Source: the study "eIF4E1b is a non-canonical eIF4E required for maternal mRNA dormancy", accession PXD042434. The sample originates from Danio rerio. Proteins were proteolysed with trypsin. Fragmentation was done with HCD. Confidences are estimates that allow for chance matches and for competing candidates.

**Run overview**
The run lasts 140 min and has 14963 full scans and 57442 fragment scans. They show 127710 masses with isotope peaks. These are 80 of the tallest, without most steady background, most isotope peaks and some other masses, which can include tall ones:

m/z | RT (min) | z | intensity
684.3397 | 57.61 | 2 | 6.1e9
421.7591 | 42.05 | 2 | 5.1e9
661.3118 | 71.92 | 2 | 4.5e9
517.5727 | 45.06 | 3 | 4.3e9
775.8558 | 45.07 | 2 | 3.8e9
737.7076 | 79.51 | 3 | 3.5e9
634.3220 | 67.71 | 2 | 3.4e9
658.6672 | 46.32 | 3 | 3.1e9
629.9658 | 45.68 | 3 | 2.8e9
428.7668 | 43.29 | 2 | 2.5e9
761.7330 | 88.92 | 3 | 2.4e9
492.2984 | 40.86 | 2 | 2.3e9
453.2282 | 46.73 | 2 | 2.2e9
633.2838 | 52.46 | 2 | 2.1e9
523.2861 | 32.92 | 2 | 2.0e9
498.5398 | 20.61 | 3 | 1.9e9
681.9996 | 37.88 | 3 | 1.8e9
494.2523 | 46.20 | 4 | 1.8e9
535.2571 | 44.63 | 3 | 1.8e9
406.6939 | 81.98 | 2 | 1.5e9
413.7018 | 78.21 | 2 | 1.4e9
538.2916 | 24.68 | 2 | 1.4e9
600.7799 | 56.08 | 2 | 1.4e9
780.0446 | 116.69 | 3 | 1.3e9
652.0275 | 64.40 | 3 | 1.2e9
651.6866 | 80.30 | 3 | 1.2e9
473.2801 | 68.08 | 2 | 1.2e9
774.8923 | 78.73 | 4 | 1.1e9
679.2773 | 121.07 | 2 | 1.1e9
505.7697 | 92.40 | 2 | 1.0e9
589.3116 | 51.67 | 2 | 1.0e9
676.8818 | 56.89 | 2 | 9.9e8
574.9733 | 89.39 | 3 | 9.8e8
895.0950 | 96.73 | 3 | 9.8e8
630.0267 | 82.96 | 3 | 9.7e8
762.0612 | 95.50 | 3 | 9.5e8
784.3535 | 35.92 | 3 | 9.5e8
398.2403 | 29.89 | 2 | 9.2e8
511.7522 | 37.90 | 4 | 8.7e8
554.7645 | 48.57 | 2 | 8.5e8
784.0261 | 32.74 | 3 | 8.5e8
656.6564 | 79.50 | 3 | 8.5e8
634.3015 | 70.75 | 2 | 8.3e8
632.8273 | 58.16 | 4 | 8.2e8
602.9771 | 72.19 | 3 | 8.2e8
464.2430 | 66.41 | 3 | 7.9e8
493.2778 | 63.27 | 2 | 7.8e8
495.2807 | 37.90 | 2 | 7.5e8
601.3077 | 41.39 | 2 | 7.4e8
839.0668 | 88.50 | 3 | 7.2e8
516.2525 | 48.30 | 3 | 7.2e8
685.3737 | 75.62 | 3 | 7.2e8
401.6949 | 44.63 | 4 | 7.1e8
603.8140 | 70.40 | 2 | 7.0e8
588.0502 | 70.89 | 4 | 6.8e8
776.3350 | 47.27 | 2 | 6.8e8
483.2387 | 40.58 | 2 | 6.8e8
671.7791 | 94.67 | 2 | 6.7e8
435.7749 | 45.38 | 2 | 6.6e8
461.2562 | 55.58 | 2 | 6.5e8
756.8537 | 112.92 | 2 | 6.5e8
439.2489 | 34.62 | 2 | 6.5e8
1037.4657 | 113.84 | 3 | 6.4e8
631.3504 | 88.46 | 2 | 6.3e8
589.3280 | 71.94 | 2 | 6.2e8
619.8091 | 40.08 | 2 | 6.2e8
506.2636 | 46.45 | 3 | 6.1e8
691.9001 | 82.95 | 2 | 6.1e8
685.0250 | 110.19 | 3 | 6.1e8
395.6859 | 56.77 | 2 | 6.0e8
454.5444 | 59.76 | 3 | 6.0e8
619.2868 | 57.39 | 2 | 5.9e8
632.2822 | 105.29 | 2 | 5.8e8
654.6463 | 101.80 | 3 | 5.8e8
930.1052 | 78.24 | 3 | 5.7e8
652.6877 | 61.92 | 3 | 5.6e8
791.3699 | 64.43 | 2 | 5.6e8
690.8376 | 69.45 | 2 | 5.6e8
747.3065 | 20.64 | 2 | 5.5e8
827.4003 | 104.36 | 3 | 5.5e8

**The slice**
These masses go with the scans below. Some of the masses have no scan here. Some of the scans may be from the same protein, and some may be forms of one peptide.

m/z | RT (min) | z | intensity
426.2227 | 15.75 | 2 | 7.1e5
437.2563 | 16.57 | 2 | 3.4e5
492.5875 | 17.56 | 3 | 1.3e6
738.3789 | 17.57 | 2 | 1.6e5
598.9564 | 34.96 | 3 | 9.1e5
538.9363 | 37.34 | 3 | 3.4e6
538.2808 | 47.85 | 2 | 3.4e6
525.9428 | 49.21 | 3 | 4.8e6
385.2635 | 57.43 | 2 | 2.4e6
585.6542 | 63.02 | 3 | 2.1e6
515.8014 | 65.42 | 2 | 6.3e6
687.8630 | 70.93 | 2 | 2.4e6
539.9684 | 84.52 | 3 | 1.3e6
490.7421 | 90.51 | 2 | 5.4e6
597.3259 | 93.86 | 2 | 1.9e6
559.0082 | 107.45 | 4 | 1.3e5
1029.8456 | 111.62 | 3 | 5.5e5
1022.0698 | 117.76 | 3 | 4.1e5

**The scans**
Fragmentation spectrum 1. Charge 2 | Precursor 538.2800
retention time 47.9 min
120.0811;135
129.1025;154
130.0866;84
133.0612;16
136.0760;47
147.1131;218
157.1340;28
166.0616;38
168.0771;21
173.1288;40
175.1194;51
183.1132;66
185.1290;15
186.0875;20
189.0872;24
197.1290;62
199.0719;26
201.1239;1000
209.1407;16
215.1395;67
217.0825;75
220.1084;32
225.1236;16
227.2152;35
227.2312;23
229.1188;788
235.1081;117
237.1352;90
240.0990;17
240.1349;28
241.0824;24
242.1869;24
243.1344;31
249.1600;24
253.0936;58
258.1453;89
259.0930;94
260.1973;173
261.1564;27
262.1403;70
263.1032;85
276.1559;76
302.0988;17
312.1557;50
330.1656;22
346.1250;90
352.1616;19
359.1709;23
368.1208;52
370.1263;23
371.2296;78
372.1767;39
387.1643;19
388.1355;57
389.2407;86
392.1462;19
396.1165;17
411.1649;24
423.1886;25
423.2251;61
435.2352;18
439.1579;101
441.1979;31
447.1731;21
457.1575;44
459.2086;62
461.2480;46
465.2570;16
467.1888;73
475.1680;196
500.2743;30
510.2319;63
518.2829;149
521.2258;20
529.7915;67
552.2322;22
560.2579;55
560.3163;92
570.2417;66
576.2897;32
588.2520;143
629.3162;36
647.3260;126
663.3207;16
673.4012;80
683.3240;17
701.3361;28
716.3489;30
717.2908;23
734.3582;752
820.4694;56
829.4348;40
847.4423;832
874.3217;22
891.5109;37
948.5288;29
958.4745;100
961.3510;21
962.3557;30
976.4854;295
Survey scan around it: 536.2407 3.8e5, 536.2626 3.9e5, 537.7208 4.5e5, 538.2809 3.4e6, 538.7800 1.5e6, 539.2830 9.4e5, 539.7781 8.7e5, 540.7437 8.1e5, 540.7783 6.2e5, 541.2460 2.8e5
Fragment annotation: 147.1131 (y1 +K), 260.1973 (y2 +L), 389.2407 (y3 +E), 518.2829 (y4 +E), 647.3260 (y5 +E), 734.3582 (y6 +S), 847.4423 (y7 +I), 976.4854 (y8 +E), 229.1188 (b2 +VE), 129.1025 (y1-H2O), 130.0866 (y1-NH3), 242.1869 (y2-H2O), 371.2296 (y3-H2O), 500.2743 (y4-H2O), 629.3162 (y5-H2O), 716.3489 (y6-H2O), 359.1709 (y6-NH3++), 829.4348 (y7-H2O), 958.4745 (y8-H2O), 201.1239 (a2), 189.0872 (internal SE-CO), 199.0719 (internal SE-H2O), 215.1395 (internal EI-CO), 217.0825 (internal SE), 225.1236 (internal EI-H2O), 241.0824 (internal EE-H2O), 243.1344 (internal EI), 259.0930 (internal EE), 312.1557 (internal EIS-H2O), 330.1656 (internal EIS), 346.1250 (internal SEE), 370.1263 (internal EEE-H2O), 372.1767 (internal EEL), 388.1355 (internal EEE), 459.2086 (internal EISE), 475.1680 (internal SEEE)
Proposed peptide: VEISEEELK (99%)
Source protein: X-ray repair cross-complementing protein 6 isoform X1 (xrcc6, A0AC58GUY6)
Likely co-fragmented peptide: QGAFLVNTAR/2 at m/z 538.80, with 175.1194 (y1), 186.0875 (b2), 461.2480 (y4), 560.3163 (y5), 673.4012 (y6), 820.4694 (y7), 891.5109 (y8), 948.5288 (y9)

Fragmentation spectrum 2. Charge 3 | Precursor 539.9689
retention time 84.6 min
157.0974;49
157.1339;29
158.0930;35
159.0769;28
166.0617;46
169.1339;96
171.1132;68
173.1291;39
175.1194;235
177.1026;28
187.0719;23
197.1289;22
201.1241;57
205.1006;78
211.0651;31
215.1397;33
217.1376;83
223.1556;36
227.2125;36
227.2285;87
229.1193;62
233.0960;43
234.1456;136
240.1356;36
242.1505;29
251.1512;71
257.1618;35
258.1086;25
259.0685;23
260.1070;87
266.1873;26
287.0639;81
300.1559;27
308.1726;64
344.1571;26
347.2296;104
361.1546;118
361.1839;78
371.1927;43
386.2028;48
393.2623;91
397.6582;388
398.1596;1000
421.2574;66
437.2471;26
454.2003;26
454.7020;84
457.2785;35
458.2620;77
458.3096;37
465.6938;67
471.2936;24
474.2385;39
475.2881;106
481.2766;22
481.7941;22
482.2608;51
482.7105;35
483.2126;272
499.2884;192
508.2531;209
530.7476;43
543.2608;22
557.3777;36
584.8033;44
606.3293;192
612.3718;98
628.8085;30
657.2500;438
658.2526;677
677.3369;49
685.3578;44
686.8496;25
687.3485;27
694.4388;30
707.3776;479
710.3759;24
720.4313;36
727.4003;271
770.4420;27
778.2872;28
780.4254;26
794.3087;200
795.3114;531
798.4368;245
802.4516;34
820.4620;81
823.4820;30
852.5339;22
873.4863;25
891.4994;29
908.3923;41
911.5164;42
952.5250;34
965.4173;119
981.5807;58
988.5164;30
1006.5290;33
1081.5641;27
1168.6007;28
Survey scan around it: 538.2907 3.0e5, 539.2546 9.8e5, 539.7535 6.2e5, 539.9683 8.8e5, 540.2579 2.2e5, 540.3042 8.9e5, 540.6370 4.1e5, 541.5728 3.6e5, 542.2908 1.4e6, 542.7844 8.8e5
Fragment annotation: 234.1456 (y2 +SK), 347.2296 (y3 +L), 475.2881 (y4 +Q), 606.3293 (y5 +M), 707.3776 (y6 +T), 820.4620 (y7 +L), 891.4994 (y8 +A), 1006.5290 (y9 +D), 257.1618 (b2 +KQ), 386.2028 (b3 +E), 499.2884 (b4 +L), 612.3718 (b5 +I), 727.4003 (b6 +D), 798.4368 (b7 +A), 911.5164 (b8 +L), 457.2785 (y4-H2O), 458.2620 (y4-NH3), 802.4516 (y7-H2O), 873.4863 (y8-H2O), 437.2471 (y8-H2O++), 988.5164 (y9-H2O), 240.1356 (b2-NH3), 481.2766 (b4-H2O), 482.2608 (b4-NH3), 710.3759 (b6-NH3), 780.4254 (b7-H2O), 471.2936 (a4), 770.4420 (a7), 300.1559 (internal IDA), 361.1546 (internal TMQ), 371.1927 (internal QEL), 474.2385 (internal LTMQ)
Proposed peptide: KQELIDALTMQLSK (99%)
Source protein: X-ray repair cross-complementing protein 6 isoform X1 (xrcc6, A0AC58GUY6)

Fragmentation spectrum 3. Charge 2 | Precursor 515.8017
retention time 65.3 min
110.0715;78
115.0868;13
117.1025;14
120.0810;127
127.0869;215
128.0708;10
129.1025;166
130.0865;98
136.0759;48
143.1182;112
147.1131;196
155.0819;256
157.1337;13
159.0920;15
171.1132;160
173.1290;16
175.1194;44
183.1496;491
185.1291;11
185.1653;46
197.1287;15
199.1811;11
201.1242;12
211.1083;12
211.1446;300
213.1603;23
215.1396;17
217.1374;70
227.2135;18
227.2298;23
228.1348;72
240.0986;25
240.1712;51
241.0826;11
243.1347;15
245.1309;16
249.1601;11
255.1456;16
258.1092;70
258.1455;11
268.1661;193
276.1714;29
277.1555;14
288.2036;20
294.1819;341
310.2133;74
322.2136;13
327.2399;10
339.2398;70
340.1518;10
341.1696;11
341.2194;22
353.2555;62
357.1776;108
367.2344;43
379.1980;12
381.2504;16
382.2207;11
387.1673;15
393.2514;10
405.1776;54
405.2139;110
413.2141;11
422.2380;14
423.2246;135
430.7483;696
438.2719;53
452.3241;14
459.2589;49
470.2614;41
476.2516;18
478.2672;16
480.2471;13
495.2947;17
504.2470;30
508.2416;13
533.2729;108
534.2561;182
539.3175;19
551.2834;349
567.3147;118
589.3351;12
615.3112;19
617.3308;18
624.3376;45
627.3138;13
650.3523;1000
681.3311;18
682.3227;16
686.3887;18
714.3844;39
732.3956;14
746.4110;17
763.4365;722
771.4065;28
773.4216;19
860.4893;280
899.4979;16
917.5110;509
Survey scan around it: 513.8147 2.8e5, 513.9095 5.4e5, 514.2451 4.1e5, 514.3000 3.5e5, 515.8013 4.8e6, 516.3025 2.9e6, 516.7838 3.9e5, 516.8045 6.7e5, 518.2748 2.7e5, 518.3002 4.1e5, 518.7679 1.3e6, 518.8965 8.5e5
Fragment annotation: 147.1131 (y1 +K), 294.1819 (y2 +F), 423.2246 (y3 +E), 551.2834 (y4 +Q), 650.3523 (y5 +V), 763.4365 (y6 +L), 382.2207 (y6++), 860.4893 (y7 +P), 430.7483 (y7++), 917.5110 (y8 +G), 459.2589 (y8++), 171.1132 (b2 +LG), 268.1661 (b3 +P), 381.2504 (b4 +L), 129.1025 (y1-H2O), 130.0865 (y1-NH3), 276.1714 (y2-H2O), 277.1555 (y2-NH3), 405.2139 (y3-H2O), 533.2729 (y4-H2O), 534.2561 (y4-NH3), 746.4110 (y6-NH3), 422.2380 (y7-NH3++), 899.4979 (y8-H2O), 143.1182 (a2), 240.1712 (a3), 353.2555 (a4), 127.0869 (internal GP-CO), 155.0819 (internal GP), 183.1496 (internal PL-CO), 185.1653 (internal LV-CO), 211.1446 (internal PL), 213.1603 (internal LV), 228.1348 (internal VQ), 240.0986 (internal QE-H2O), 258.1092 (internal QE), 310.2133 (internal PLV), 341.2194 (internal LVQ), 357.1776 (internal VQE), 367.2344 (internal GPLV), 387.1673 (internal QEF-H2O), 405.1776 (internal QEF), 438.2719 (internal PLVQ), 470.2614 (internal LVQE), 504.2470 (internal VQEF), 567.3147 (internal PLVQE), 714.3844 (internal PLVQEF), 120.0810 (immonium F)
Proposed peptide: LGPLVQEFK (99%)
Source protein: X-ray repair cross-complementing protein 6 isoform X1 (xrcc6, A0AC58GUY6)

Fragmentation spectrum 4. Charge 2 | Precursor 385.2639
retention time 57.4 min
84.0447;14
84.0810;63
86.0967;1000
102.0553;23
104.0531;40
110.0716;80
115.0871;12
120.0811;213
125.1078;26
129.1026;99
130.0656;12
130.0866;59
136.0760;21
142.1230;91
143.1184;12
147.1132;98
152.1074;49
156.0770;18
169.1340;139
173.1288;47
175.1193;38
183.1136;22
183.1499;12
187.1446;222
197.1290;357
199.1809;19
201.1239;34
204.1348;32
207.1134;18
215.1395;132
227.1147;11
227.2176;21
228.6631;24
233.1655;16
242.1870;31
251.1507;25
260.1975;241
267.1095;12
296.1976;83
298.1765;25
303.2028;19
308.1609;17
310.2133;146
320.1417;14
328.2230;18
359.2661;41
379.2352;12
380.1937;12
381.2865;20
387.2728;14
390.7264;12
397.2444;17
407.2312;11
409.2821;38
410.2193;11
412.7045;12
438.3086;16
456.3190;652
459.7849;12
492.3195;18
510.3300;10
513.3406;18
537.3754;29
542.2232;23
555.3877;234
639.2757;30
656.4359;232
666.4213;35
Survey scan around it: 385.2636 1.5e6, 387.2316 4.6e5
Fragment annotation: 147.1132 (y1 +K), 260.1975 (y2 +L), 359.2661 (y3 +V), 456.3190 (y4 +P), 228.6631 (y4++), 555.3877 (y5 +V), 656.4359 (y6 +T), 215.1395 (b2 +LT), 510.3300 (b5 +VPV), 129.1026 (y1-H2O), 130.0866 (y1-NH3), 242.1870 (y2-H2O), 438.3086 (y4-H2O), 197.1290 (b2-H2O), 296.1976 (b3-H2O), 492.3195 (b5-H2O), 187.1446 (a2), 173.1288 (internal TV-CO), 183.1136 (internal TV-H2O), 201.1239 (internal TV), 298.1765 (internal TVP), 310.2133 (internal PVL), 397.2444 (internal TVPV), 409.2821 (internal VPVL), 84.0810 (immonium K-NH3), 86.0967 (immonium L/I)
Proposed peptide: LTVPVLK (95%)
Source protein: X-ray repair cross-complementing protein 6 isoform X1 (xrcc6, A0AC58GUY6)

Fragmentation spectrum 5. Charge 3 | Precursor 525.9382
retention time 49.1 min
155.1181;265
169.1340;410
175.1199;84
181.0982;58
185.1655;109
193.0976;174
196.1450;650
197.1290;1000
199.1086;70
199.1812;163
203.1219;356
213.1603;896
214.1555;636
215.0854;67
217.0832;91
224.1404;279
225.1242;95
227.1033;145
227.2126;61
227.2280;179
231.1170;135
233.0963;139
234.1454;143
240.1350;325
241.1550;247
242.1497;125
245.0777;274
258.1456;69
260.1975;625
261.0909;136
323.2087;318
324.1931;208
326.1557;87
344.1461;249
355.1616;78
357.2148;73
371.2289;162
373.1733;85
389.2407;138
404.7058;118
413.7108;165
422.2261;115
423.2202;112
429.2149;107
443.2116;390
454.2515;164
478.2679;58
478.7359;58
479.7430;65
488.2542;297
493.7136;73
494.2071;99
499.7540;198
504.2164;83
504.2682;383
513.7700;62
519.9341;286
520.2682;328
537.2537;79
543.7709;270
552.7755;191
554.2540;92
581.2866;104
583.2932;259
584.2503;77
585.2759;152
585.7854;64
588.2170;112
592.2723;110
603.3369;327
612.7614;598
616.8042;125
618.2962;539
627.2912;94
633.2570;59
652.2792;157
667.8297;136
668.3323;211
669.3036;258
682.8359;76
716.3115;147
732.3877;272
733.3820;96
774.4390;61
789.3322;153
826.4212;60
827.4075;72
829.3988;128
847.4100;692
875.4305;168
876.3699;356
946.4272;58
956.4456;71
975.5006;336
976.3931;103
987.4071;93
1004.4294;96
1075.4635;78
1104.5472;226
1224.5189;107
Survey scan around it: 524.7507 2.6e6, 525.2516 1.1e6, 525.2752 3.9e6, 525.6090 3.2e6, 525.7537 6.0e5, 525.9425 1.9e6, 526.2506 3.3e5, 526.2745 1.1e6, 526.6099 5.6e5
Fragment annotation: 260.1975 (y2 +IK), 389.2407 (y3 +E), 504.2682 (y4 +D), 603.3369 (y5 +V), 847.4100 (y7 +DE), 975.5006 (y8 +K), 488.2542 (y8++), 1104.5472 (y9 +E), 552.7755 (y9++), 618.2962 (y10++ +M), 667.8297 (y11++ +V), 242.1497 (b2 +QI), 371.2289 (y3-H2O), 829.3988 (y7-H2O), 479.7430 (y8-NH3++), 543.7709 (y9-H2O++), 224.1404 (b2-H2O), 225.1242 (b2-NH3), 323.2087 (b3-H2O), 324.1931 (b3-NH3), 454.2515 (b4-H2O), 583.2932 (b5-H2O), 826.4212 (b7-H2O), 413.7108 (b7-H2O++), 956.4456 (b8-NH3), 585.2759 (b10-H2O++), 214.1555 (a2), 519.9341 (precursor-H2O+++), 344.1461 (internal DEV), 355.1616 (internal EKD-H2O), 373.1733 (internal EKD), 504.2164 (internal MEKD), 520.2682 (precursor-H2O+++ isotope), 668.3323 (y11++ isotope)
Proposed peptide: QIVMEKDEVDEIK (99%)
Source protein: X-ray repair cross-complementing protein 6 isoform X1 (xrcc6, A0AC58GUY6)

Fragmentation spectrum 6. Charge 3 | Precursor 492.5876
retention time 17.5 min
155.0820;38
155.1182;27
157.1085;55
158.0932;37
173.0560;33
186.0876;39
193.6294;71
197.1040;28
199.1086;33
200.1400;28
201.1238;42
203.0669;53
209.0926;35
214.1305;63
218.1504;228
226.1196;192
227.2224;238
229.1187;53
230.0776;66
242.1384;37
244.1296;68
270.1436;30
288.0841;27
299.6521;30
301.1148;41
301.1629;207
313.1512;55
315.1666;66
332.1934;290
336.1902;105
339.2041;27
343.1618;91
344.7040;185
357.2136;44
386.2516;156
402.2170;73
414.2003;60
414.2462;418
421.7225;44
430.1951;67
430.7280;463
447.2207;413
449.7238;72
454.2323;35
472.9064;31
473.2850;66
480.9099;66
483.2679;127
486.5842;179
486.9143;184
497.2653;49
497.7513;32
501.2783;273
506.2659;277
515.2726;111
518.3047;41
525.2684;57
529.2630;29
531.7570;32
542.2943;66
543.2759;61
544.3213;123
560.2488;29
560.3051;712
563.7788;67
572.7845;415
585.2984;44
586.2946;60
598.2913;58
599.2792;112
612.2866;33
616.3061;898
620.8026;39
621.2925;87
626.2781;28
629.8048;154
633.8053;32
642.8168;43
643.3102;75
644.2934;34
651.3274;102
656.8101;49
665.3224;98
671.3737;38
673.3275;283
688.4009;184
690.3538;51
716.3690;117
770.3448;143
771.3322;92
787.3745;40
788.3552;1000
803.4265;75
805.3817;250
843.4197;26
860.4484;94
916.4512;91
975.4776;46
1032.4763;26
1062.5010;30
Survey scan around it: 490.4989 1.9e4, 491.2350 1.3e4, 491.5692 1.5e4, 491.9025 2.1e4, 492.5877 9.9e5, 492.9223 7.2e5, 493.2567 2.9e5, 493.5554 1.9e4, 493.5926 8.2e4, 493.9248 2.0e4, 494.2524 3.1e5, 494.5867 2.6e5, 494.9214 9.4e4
Fragment annotation: 218.1504 (y2 +AK), 332.1934 (y3 +N), 447.2207 (y4 +D), 560.3051 (y5 +L), 688.4009 (y6 +K), 344.7040 (y6++), 803.4265 (y7 +D), 402.2170 (y7++), 860.4484 (y8 +G), 430.7280 (y8++), 975.4776 (y9 +D), 1062.5010 (y10 +S), 531.7570 (y10++), 214.1305 (b2 +RG), 301.1629 (b3 +S), 414.2462 (b4 +L), 501.2783 (b5 +S), 616.3061 (b6 +D), 673.3275 (b7 +G), 788.3552 (b8 +D), 916.4512 (b9 +K), 515.2726 (b10++ +L), 572.7845 (b11++ +D), 629.8048 (b12++ +N), 665.3224 (b13++ +A), 200.1400 (y2-H2O), 201.1238 (y2-NH3), 315.1666 (y3-NH3), 430.1951 (y4-NH3), 542.2943 (y5-H2O), 543.2759 (y5-NH3), 671.3737 (y6-NH3), 336.1902 (y6-NH3++), 843.4197 (y8-NH3), 421.7225 (y8-H2O++), 651.3274 (y13-H2O++), 197.1040 (b2-NH3), 483.2679 (b5-H2O), 242.1384 (b5-H2O++), 598.2913 (b6-H2O), 599.2792 (b6-NH3), 299.6521 (b6-H2O++), 770.3448 (b8-H2O), 771.3322 (b8-NH3), 449.7238 (b9-H2O++), 506.2659 (b10-H2O++), 563.7788 (b11-H2O++), 620.8026 (b12-H2O++), 621.2925 (b12-NH3++), 656.8101 (b13-NH3++), 386.2516 (a4), 473.2850 (a5), 486.5842 (precursor-H2O+++), 486.9143 (precursor-NH3+++), 158.0932 (internal NA-CO), 173.0560 (internal DG), 186.0876 (internal NA), 203.0669 (internal SD), 229.1187 (internal LD), 230.0776 (internal DN), 244.1296 (internal DK), 288.0841 (internal DGD), 301.1148 (internal DNA), 343.1618 (internal LDN), 357.2136 (internal DKL), 414.2003 (internal LDNA)
Proposed peptide: RGSLSDGDKLDNAK (99%)
Source protein: Plastin-3 (pls3, Q6DG81)

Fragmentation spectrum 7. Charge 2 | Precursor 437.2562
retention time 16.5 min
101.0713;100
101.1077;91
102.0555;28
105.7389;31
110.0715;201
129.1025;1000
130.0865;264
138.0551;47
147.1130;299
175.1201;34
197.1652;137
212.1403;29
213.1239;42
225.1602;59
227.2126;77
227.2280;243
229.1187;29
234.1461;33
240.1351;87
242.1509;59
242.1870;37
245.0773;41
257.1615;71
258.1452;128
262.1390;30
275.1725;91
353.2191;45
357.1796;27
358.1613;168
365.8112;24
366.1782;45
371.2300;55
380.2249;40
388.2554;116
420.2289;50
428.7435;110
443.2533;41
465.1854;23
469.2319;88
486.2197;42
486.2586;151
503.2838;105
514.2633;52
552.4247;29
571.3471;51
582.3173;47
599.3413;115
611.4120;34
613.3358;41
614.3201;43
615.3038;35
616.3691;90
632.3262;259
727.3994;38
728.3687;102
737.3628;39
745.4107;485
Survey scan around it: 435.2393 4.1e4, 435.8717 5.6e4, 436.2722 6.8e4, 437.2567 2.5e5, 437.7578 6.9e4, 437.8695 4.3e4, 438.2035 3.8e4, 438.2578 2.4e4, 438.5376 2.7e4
Fragment annotation: 147.1130 (y1 +K), 275.1725 (y2 +Q), 388.2554 (y3 +L), 503.2838 (y4 +D), 632.3262 (y5 +E), 745.4107 (y6 +L), 242.1870 (b2 +KL), 371.2300 (b3 +E), 486.2586 (b4 +D), 599.3413 (b5 +L), 727.3994 (b6 +Q), 129.1025 (y1-H2O), 130.0865 (y1-NH3), 257.1615 (y2-H2O), 258.1452 (y2-NH3), 614.3201 (y5-H2O), 615.3038 (y5-NH3), 225.1602 (b2-NH3), 353.2191 (b3-H2O), 469.2319 (b4-NH3), 582.3173 (b5-NH3), 101.1077 (a1), 571.3471 (a5), 428.7435 (precursor-NH3++), 229.1187 (internal DL), 242.1509 (internal LQ), 245.0773 (internal ED), 357.1796 (internal DLQ), 358.1613 (internal LED), 486.2197 (internal EDLQ), 101.0713 (immonium Q), 102.0555 (immonium E)
Proposed peptide: KLEDLQK (99%)
Source protein: X-ray repair cross-complementing protein 6 isoform X1 (xrcc6, A0AC58GUY6)

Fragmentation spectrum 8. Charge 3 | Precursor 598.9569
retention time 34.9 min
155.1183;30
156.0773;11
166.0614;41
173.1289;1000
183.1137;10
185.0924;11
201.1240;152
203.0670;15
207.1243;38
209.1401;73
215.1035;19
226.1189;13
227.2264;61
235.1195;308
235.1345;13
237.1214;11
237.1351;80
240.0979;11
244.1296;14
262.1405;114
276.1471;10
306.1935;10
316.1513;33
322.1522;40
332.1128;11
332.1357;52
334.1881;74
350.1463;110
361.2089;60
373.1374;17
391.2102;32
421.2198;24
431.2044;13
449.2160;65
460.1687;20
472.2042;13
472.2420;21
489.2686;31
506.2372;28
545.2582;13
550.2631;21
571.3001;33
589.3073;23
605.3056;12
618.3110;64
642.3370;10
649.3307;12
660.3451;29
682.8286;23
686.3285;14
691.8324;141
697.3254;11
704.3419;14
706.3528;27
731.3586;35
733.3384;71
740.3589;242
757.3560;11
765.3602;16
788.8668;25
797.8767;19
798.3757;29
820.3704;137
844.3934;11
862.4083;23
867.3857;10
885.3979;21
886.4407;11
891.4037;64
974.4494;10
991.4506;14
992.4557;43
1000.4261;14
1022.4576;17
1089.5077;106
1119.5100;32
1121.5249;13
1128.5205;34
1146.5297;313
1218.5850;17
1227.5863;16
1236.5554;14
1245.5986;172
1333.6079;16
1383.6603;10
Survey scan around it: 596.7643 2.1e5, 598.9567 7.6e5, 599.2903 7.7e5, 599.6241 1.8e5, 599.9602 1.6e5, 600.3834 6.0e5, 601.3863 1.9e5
Fragment annotation: 262.1405 (y2 +DK), 361.2089 (y3 +V), 489.2686 (y4 +Q), 618.3110 (y5 +E), 733.3384 (y6 +D), 820.3704 (y7 +S), 891.4037 (y8 +A), 992.4557 (y9 +T), 1089.5077 (y10 +P), 545.2582 (y10++), 1146.5297 (y11 +G), 1245.5986 (y12 +V), 691.8324 (y13++ +H), 740.3589 (y14++ +P), 797.8767 (y15++ +D), 201.1240 (b2 +TV), 316.1513 (b3 +D), 550.2631 (b5 +PH), 649.3307 (b6 +V), 706.3528 (b7 +G), 244.1296 (y2-H2O), 472.2420 (y4-NH3), 974.4494 (y9-H2O), 1128.5205 (y11-H2O), 1227.5863 (y12-H2O), 682.8286 (y13-H2O++), 731.3586 (y14-H2O++), 788.8668 (y15-H2O++), 183.1137 (b2-H2O), 886.4407 (b9-H2O), 173.1289 (a2), 203.0670 (internal SD), 207.1243 (internal PH-CO), 209.1401 (internal HV-CO), 215.1035 (internal VD), 235.1195 (internal PH), 237.1351 (internal HV), 334.1881 (internal PHV), 350.1463 (internal DPH), 373.1374 (internal DEQ), 391.2102 (internal PHVG), 449.2160 (internal VDPH), 460.1687 (internal SDEQ), 472.2042 (internal DEQV), 589.3073 (internal PHVGPT), 798.3757 (y15++ isotope)
Proposed peptide: TVDPHVGPTASDEQVDK (99%)
Source protein: X-ray repair cross-complementing protein 6 isoform X1 (xrcc6, A0AC58GUY6)

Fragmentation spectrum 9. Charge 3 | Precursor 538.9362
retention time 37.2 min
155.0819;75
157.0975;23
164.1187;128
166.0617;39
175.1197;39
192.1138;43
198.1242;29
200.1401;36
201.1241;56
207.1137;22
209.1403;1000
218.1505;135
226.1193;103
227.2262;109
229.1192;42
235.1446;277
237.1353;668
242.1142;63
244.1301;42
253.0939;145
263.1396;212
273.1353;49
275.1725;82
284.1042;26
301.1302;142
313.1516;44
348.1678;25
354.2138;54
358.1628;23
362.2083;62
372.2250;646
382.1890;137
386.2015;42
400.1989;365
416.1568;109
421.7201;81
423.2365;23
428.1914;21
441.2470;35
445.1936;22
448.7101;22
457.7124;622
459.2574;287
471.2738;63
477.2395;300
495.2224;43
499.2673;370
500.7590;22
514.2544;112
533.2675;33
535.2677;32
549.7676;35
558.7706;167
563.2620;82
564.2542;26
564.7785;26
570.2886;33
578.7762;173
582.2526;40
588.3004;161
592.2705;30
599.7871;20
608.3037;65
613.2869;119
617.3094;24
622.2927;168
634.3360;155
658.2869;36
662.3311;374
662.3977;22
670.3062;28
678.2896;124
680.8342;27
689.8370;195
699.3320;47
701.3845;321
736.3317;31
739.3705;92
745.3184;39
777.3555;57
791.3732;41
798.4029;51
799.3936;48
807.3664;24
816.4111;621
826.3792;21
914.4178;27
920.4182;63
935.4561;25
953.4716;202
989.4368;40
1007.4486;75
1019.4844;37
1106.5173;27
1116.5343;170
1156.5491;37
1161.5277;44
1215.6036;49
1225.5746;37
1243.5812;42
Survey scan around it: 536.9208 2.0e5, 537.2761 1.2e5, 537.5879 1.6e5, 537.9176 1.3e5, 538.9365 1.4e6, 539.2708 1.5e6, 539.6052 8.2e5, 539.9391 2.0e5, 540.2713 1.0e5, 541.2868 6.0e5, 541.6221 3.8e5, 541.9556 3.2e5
Fragment annotation: 218.1505 (y2 +AK), 275.1725 (y3 +G), 372.2250 (y4 +P), 459.2574 (y5 +S), 588.3004 (y6 +E), 701.3845 (y7 +L), 816.4111 (y8 +D), 953.4716 (y9 +H), 477.2395 (y9++), 1116.5343 (y10 +Y), 558.7706 (y10++), 1215.6036 (y11 +V), 608.3037 (y11++), 689.8370 (y12++ +Y), 739.3705 (y13++ +V), 237.1353 (b2 +HV), 400.1989 (b3 +Y), 499.2673 (b4 +V), 662.3311 (b5 +Y), 799.3936 (b6 +H), 914.4178 (b7 +D), 457.7124 (b7++), 514.2544 (b8++ +L), 1156.5491 (b9 +E), 578.7762 (b9++), 1243.5812 (b10 +S), 622.2927 (b10++), 699.3320 (b12++ +PG), 200.1401 (y2-H2O), 201.1241 (y2-NH3), 354.2138 (y4-H2O), 441.2470 (y5-H2O), 570.2886 (y6-H2O), 798.4029 (y8-H2O), 935.4561 (y9-H2O), 549.7676 (y10-H2O++), 599.7871 (y11-NH3++), 680.8342 (y12-H2O++), 382.1890 (b3-H2O), 448.7101 (b7-H2O++), 1225.5746 (b10-H2O), 613.2869 (b10-H2O++), 209.1403 (a2), 471.2738 (a4), 634.3360 (a5), 155.0819 (internal PG), 226.1193 (internal PGA), 229.1192 (internal DL), 235.1446 (internal VY-CO), 242.1142 (internal SPG), 253.0939 (internal HD), 263.1396 (internal VY), 273.1353 (internal YH-CO), 301.1302 (internal YH), 313.1516 (internal SPGA), 358.1628 (internal DLE), 362.2083 (internal VYV), 416.1568 (internal YHD), 445.1936 (internal DLES), 495.2224 (internal HDLE), 563.2620 (internal YVYH)
Proposed peptide: HVYVYHDLESPGAK (99%)
Source protein: X-ray repair cross-complementing protein 6 isoform X1 (xrcc6, A0AC58GUY6)

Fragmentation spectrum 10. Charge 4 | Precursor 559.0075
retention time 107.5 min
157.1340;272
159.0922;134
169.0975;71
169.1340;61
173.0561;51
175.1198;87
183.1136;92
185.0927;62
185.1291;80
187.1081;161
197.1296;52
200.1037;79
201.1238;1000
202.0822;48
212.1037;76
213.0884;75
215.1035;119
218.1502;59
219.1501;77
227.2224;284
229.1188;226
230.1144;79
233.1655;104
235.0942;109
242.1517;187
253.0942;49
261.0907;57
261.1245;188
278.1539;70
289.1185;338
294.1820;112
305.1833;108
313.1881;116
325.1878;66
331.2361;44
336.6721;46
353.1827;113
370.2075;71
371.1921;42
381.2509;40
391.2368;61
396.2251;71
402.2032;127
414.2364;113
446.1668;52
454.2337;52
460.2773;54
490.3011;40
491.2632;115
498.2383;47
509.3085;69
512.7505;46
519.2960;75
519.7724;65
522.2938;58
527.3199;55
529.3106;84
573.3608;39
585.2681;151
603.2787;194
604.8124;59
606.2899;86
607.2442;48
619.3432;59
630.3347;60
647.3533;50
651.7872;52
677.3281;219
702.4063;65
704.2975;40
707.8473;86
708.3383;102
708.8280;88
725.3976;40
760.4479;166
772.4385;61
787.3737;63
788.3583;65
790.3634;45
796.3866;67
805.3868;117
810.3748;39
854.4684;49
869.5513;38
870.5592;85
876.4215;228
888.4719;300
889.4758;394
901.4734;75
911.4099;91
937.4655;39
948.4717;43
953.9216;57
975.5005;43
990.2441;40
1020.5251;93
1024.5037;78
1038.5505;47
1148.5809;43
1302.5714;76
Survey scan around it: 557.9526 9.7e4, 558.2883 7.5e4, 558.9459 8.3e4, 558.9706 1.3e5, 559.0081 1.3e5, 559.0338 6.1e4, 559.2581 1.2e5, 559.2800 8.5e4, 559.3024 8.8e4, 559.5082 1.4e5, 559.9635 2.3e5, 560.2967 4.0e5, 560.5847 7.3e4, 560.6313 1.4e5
Fragment annotation: 294.1820 (y2 +FK), 522.2938 (y4 +DL), 772.4385 (y6 +LH), 901.4734 (y7 +E), 1038.5505 (y8 +H), 519.7724 (y8++), 1302.5714 (y10 +C[+45.9877]D), 651.7872 (y10++), 810.3748 (y13++ +GFI), 215.1035 (b2 +VD), 1020.5251 (y8-H2O), 187.1081 (a2)
Proposed peptide: VDLN[+0.9840]GNGFIC[+45.9877]DHELHDLFK (45%); VDLNGN[+0.9840]GFIC[+45.9877]DHELHDLFK (40%)
Source protein: Plastin-3 (pls3, Q6DG81)

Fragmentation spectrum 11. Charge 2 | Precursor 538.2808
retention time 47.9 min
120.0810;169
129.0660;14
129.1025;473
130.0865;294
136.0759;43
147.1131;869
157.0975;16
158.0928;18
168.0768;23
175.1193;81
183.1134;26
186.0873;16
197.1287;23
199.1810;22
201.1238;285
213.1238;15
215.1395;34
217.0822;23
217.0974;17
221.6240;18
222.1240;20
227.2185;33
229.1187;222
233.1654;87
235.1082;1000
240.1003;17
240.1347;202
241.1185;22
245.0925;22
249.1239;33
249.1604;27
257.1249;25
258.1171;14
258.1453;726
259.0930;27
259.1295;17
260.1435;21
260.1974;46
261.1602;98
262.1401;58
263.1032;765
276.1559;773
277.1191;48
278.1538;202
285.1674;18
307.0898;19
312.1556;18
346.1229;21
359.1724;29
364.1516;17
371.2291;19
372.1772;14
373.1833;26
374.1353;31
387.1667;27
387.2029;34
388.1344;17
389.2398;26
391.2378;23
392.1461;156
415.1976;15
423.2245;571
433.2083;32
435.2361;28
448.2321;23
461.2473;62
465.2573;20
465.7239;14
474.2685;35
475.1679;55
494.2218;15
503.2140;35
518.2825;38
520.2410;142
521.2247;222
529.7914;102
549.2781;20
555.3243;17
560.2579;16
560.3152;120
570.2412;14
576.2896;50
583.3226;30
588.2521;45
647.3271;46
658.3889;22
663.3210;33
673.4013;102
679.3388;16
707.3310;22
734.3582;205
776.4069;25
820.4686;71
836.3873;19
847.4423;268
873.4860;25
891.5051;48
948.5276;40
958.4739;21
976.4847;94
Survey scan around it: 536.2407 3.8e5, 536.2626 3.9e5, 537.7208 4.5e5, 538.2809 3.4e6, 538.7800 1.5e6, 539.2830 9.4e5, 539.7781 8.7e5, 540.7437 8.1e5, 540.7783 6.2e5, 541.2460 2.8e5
Same precursor as scan 1 and at about the same time. Shared peaks include scan 1's y1, y2, y3, y4, y5, y6, y7 and y8.
Fragment annotation: 147.1131 (y1 +K), 260.1974 (y2 +L), 389.2398 (y3 +E), 518.2825 (y4 +E), 647.3271 (y5 +E), 734.3582 (y6 +S), 847.4423 (y7 +I), 976.4847 (y8 +E), 229.1187 (b2 +VE), 129.1025 (y1-H2O), 130.0865 (y1-NH3), 371.2291 (y3-H2O), 359.1724 (y6-NH3++), 958.4739 (y8-H2O), 201.1238 (a2), 346.1229 (internal SEE), 372.1772 (internal EEL), 388.1344 (internal EEE), 475.1679 (internal SEEE)
Proposed peptide: VEISEEELK (99%)
Source protein: X-ray repair cross-complementing protein 6 isoform X1 (xrcc6, A0AC58GUY6)
Likely co-fragmented peptide: RQYQMQLNNPYR/3 at m/z 537.60, with 175.1193 (y1), 285.1674 (b2), 435.2361 (y3), 448.2321 (b3), 549.2781 (y4), 576.2896 (b4), 663.3210 (y5), 707.3310 (b5), 776.4069 (y6)

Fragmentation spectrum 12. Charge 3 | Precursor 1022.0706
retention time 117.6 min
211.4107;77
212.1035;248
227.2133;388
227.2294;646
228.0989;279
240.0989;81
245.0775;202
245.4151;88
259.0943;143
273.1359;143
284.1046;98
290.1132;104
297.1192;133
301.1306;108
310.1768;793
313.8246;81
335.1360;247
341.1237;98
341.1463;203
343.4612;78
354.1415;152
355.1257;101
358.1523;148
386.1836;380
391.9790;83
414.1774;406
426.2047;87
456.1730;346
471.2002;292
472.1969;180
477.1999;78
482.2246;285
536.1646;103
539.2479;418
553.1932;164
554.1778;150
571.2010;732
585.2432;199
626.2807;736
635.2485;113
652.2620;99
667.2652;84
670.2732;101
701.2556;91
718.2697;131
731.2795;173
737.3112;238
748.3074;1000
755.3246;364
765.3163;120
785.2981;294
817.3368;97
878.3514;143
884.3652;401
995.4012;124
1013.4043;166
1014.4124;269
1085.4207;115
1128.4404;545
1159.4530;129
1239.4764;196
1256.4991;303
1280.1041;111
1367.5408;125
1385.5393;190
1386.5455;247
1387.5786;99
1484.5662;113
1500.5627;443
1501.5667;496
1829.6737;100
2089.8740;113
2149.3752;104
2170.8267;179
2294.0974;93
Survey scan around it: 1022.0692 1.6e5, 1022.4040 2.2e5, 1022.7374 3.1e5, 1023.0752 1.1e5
Fragment annotation: 310.1768 (y2 +YK), 482.2246 (y4 +GD), 539.2479 (y5 +G), 626.2807 (y6 +S), 755.3246 (y7 +E), 884.3652 (y8 +E), 1013.4043 (y9 +E), 1128.4404 (y10 +D), 1256.4991 (y11 +Q), 1385.5393 (y12 +E), 1500.5627 (y13 +D), 1829.6737 (y16 +DDV), 1085.4207 (y19++ +PNE), 228.0989 (b2 +(ac)-AN), 414.1774 (b3 +W), 471.2002 (b4 +G), 585.2432 (b5 +N), 748.3074 (b6 +Y), 737.3112 (y7-H2O), 995.4012 (y9-H2O), 1239.4764 (y11-NH3), 1367.5408 (y12-H2O), 731.2795 (b6-NH3), 878.3514 (b7-NH3), 386.1836 (a3), 212.1035 (internal PN), 245.0775 (internal ED), 259.0943 (internal EE), 273.1359 (internal NW-CO), 301.1306 (internal NW), 335.1360 (internal GNY), 341.1463 (internal PNE), 358.1523 (internal NWG), 456.1730 (internal PNED), 472.1969 (internal NWGN), 571.2010 (internal PNEDD), 670.2732 (internal PNEDDV), 1386.5455 (y12 isotope), 1501.5667 (y13 isotope)
Proposed peptide: (ac)-ANWGNYFPNEDDVDEQDEEESGGDYK (99%)
Source protein: X-ray repair cross-complementing protein 6 isoform X1 (xrcc6, A0AC58GUY6)

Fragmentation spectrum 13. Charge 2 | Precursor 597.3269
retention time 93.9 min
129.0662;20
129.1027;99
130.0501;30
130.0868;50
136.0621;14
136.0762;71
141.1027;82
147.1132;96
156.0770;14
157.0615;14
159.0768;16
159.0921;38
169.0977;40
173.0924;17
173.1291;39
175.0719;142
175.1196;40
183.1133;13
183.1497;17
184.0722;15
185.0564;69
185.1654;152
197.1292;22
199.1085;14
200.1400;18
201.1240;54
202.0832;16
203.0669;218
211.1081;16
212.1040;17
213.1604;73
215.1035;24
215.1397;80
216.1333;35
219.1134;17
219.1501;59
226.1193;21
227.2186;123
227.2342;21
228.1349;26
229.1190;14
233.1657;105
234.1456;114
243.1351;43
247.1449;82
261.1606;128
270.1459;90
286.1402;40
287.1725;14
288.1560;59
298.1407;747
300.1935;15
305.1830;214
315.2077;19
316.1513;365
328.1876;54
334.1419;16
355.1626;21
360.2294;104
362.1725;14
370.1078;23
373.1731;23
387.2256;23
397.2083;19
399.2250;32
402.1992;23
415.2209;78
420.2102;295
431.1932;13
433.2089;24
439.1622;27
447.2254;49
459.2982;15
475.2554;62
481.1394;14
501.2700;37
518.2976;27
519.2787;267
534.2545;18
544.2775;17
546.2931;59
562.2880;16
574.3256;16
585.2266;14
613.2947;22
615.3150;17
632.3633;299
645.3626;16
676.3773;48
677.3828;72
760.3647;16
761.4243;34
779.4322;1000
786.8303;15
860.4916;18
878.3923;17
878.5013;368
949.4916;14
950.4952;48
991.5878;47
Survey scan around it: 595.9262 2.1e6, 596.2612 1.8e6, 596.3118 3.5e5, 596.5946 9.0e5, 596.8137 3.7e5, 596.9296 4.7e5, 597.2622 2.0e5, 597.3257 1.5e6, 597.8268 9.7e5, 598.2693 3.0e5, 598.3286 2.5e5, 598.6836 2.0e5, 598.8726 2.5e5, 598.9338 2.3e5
Fragment annotation: 147.1132 (y1 +K), 234.1456 (y2 +S), 305.1830 (y3 +A), 420.2102 (y4 +D), 519.2787 (y5 +V), 632.3633 (y6 +L), 779.4322 (y7 +F), 878.5013 (y8 +V), 991.5878 (y9 +L), 203.0669 (b2 +DS), 316.1513 (b3 +L), 415.2209 (b4 +V), 562.2880 (b5 +F), 129.1027 (y1-H2O), 130.0868 (y1-NH3), 216.1333 (y2-H2O), 287.1725 (y3-H2O), 402.1992 (y4-H2O), 501.2700 (y5-H2O), 761.4243 (y7-H2O), 860.4916 (y8-H2O), 185.0564 (b2-H2O), 298.1407 (b3-H2O), 397.2083 (b4-H2O), 544.2775 (b5-H2O), 175.0719 (a2), 288.1560 (a3), 387.2256 (a4), 159.0768 (internal AS), 173.1291 (internal SL-CO), 183.1133 (internal SL-H2O), 185.1654 (internal LV-CO), 201.1240 (internal SL), 213.1604 (internal LV), 215.1035 (internal VD), 219.1501 (internal VF-CO), 233.1657 (internal FL-CO), 247.1449 (internal VF), 261.1606 (internal FL), 286.1402 (internal VDA), 300.1935 (internal SLV), 328.1876 (internal LVD), 360.2294 (internal LVF), 373.1731 (internal VDAS), 399.2250 (internal LVDA), 459.2982 (internal VFLV), 475.2554 (internal FLVD)
Proposed peptide: DSLVFLVDASK (99%)
Source protein: X-ray repair cross-complementing protein 6 isoform X1 (xrcc6, A0AC58GUY6)

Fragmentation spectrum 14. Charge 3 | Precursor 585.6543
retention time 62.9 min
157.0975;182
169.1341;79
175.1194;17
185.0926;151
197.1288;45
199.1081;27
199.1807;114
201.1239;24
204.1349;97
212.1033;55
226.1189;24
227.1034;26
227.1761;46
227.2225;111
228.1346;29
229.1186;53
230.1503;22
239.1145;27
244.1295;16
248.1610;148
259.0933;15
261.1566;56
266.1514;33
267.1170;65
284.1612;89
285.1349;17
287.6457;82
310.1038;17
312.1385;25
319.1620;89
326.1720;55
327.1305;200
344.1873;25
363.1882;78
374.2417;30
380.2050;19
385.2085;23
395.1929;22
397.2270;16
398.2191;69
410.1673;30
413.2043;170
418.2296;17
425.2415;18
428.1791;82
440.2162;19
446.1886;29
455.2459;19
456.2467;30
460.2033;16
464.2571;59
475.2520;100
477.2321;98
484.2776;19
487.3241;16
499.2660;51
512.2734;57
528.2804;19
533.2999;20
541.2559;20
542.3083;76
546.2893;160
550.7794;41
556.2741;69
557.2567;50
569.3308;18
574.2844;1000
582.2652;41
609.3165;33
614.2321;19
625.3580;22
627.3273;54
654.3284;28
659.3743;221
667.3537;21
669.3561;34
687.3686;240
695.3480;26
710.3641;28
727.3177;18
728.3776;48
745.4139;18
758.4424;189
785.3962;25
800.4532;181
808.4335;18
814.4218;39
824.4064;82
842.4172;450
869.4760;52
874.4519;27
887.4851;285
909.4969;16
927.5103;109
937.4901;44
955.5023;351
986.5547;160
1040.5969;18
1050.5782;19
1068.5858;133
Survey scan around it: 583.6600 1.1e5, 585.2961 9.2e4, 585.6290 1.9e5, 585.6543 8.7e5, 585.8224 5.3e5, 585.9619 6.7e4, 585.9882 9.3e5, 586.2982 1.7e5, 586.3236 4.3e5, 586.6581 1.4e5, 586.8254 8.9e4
Fragment annotation: 248.1610 (y2 +TK), 363.1882 (y3 +D), 477.2321 (y4 +N), 574.2844 (y5 +P), 287.6457 (y5++), 687.3686 (y6 +L), 344.1873 (y6++), 800.4532 (y7 +L), 398.2191 (b3 +LFH), 499.2660 (b4 +T), 627.3273 (b5 +Q), 728.3776 (b6 +T), 785.3962 (b7 +G), 842.4172 (b8 +G), 955.5023 (b9 +I), 1068.5858 (b10 +L), 230.1503 (y2-H2O), 460.2033 (y4-NH3), 556.2741 (y5-H2O), 557.2567 (y5-NH3), 669.3561 (y6-H2O), 380.2050 (b3-H2O), 609.3165 (b5-H2O), 710.3641 (b6-H2O), 824.4064 (b8-H2O), 937.4901 (b9-H2O), 1050.5782 (b10-H2O), 814.4218 (a8), 927.5103 (a9), 1040.5969 (a10), 199.1807 (internal IL-CO), 212.1033 (internal PN), 227.1761 (internal IL), 228.1346 (internal GGI), 239.1145 (internal HT), 285.1349 (internal FH), 327.1305 (internal PND), 428.1791 (internal PNDT), 440.2162 (internal LPND)
Proposed peptide: LFHTQTGGILLPNDTK (99%)
Source protein: X-ray repair cross-complementing protein 6 isoform X1 (xrcc6, A0AC58GUY6)
Likely co-fragmented peptide: SPVEVLAGVDGK/2 at m/z 585.82, with 185.0926 (b2), 204.1349 (y2), 284.1612 (b3), 319.1620 (y3), 413.2043 (b4), 418.2296 (y4), 475.2520 (y5), 512.2734 (b5), 546.2893 (y6), 625.3580 (b6), 659.3743 (y7), 758.4424 (y8), 887.4851 (y9), 986.5547 (y10)

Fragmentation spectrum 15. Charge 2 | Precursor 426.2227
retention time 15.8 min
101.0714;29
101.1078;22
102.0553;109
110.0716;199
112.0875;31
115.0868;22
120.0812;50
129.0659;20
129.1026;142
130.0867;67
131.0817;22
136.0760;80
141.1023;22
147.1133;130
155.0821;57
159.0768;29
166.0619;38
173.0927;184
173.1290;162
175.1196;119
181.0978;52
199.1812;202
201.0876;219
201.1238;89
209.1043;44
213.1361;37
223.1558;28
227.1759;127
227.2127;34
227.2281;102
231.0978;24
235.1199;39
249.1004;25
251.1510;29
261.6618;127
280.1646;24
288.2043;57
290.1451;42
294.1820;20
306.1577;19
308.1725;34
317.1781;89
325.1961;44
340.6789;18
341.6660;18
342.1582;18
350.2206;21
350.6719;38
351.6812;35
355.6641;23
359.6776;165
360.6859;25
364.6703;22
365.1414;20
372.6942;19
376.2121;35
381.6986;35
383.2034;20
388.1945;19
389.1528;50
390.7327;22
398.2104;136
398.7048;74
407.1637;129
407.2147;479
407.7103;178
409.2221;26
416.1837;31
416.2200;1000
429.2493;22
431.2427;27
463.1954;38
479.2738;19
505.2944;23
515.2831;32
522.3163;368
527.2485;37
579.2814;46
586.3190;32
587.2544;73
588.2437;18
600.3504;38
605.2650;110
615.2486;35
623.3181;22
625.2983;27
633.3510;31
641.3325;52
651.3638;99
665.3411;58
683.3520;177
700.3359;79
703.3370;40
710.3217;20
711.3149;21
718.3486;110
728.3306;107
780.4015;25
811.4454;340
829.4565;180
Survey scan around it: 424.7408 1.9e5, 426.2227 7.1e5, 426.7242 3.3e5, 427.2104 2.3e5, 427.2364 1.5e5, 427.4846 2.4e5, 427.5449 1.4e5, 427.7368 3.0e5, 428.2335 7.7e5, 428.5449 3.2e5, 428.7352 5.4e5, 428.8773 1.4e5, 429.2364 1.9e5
Fragment annotation: 175.1196 (y1 +R), 288.2043 (y2 +L), 522.3163 (y4 +PH), 261.6618 (y4++), 651.3638 (y5 +E), 780.4015 (y6 +E), 201.0876 (b2 +AE), 505.2944 (y4-NH3), 633.3510 (y5-H2O), 317.1781 (y5-H2O++), 381.6986 (y6-H2O++), 173.0927 (a2), 102.0553 (immonium E), 110.0716 (immonium H), 112.0875 (immonium R-NH3)
Proposed peptide: AEEPHLR (70%)
Source protein: COX assembly mitochondrial protein (cmc1, A0A2R8Q586), if the peptide is right

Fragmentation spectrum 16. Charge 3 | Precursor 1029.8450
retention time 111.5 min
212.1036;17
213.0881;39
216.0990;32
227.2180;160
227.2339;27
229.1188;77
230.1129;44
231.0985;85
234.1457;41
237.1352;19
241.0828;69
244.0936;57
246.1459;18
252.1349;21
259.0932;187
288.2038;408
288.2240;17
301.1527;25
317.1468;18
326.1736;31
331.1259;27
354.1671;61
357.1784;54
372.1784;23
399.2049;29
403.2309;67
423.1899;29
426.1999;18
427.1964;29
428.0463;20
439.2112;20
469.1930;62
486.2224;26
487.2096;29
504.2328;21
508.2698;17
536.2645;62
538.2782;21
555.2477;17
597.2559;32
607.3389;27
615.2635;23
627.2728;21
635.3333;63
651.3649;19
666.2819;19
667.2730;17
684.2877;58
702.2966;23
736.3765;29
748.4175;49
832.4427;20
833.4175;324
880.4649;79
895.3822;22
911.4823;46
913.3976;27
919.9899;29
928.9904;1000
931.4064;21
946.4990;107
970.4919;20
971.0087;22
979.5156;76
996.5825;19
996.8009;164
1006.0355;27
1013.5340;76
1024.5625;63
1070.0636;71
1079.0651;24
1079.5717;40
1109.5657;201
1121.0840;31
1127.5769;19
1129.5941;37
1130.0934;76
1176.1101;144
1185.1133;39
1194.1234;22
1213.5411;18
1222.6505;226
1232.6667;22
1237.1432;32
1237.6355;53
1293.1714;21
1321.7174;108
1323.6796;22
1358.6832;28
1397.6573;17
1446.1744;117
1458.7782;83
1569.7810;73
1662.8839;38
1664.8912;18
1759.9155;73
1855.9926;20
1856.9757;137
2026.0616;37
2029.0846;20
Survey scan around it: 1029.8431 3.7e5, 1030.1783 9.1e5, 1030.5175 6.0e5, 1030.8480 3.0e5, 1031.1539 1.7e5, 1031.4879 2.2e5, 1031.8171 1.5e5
Fragment annotation: 288.2038 (y2 +IR), 403.2309 (y3 +D), 833.4175 (y7), 946.4990 (y8 +L), 1109.5657 (y9 +Y), 1222.6505 (y10 +I), 1321.7174 (y11 +V), 1458.7782 (y12 +H), 1662.8839 (y14 +GF), 1759.9155 (y15 +P), 880.4649 (y15++), 1856.9757 (y16 +P), 928.9904 (y16++), 979.5156 (y17++ +T), 1079.0651 (y19++ +QA), 1129.5941 (y20++ +T), 1237.1432 (y22++ +SQ), 1358.6832 (y24++ +DQ), 259.0932 (b2 +EE), 372.1784 (b3 +L), 487.2096 (b4 +D), 615.2635 (b5 +Q), 702.2966 (b6 +S), 931.4064 (b8 +QT), 919.9899 (y16-H2O++), 971.0087 (y17-NH3++), 1006.0355 (y18-H2O++), 1070.0636 (y19-H2O++), 1121.0840 (y20-NH3++), 1185.1133 (y21-NH3++), 241.0828 (b2-H2O), 354.1671 (b3-H2O), 469.1930 (b4-H2O), 597.2559 (b5-H2O), 684.2877 (b6-H2O), 913.3976 (b8-H2O), 1213.5411 (b11-H2O), 231.0985 (a2), 212.1036 (internal QT-H2O), 216.0990 (internal QS), 229.1188 (internal LD), 230.1129 (internal QT), 237.1352 (internal HV), 244.0936 (internal DQ), 252.1349 (internal PPG), 301.1527 (internal TQA), 317.1468 (internal SQT), 331.1259 (internal DQS), 357.1784 (internal LDQ), 399.2049 (internal PPGF), 439.2112 (internal PGFH), 486.2224 (internal ELDQ), 536.2645 (internal PPGFH), 538.2782 (internal PGFHV), 635.3333 (internal PPGFHV), 651.3649 (internal PGFHVI), 1079.5717 (y19++ isotope), 1130.0934 (y20++ isotope), 1237.6355 (y22++ isotope)
Proposed peptide: EELDQSQTQATPPGFHVIYLPFADDIR (99%)
Source protein: X-ray repair cross-complementing protein 6 isoform X1 (xrcc6, A0AC58GUY6)

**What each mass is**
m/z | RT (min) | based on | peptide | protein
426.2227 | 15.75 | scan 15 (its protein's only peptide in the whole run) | AEEPHLR (uncertain) | cmc1, if the peptide is right (rests on one peptide)
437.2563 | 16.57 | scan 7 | KLEDLQK | xrcc6
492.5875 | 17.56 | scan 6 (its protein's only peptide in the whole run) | RGSLSDGDKLDNAK | pls3 (rests on one peptide)
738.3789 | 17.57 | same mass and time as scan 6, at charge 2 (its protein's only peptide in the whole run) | RGSLSDGDKLDNAK | pls3 (rests on one peptide)
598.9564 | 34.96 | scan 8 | TVDPHVGPTASDEQVDK | xrcc6
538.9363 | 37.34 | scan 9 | HVYVYHDLESPGAK | xrcc6
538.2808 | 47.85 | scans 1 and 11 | VEISEEELK | xrcc6
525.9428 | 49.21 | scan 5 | QIVMEKDEVDEIK | xrcc6
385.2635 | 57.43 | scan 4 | LTVPVLK | xrcc6
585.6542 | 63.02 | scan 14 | LFHTQTGGILLPNDTK | xrcc6
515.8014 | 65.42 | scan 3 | LGPLVQEFK | xrcc6
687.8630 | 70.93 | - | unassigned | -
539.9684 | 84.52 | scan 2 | KQELIDALTMQLSK | xrcc6
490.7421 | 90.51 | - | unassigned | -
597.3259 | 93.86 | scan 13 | DSLVFLVDASK | xrcc6
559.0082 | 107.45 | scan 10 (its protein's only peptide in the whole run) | VDLN[+0.9840]GNGFIC[+45.9877]DHELHDLFK (uncertain) | pls3 (rests on one peptide)
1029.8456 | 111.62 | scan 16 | EELDQSQTQATPPGFHVIYLPFADDIR | xrcc6
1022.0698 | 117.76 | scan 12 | (ac)-ANWGNYFPNEDDVDEQDEEESGGDYK | xrcc6

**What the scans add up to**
- Scans 1, 2, 3, 4, 5, 7, 8, 9, 11, 12, 13, 14 and 16: 12 peptides of X-ray repair cross-complementing protein 6 isoform X1 (xrcc6, A0AC58GUY6). These scans cover residues 2-27, 32-42, 98-111, 235-241, 299-314, 323-335, 415-458, 515-523, 557-565, 576-582 and 597-610 of its 610 residues.
- Scans 6 and 10: 2 peptides of Plastin-3 (pls3, Q6DG81). These scans cover residues 20-38 and 571-584 of its 627 residues.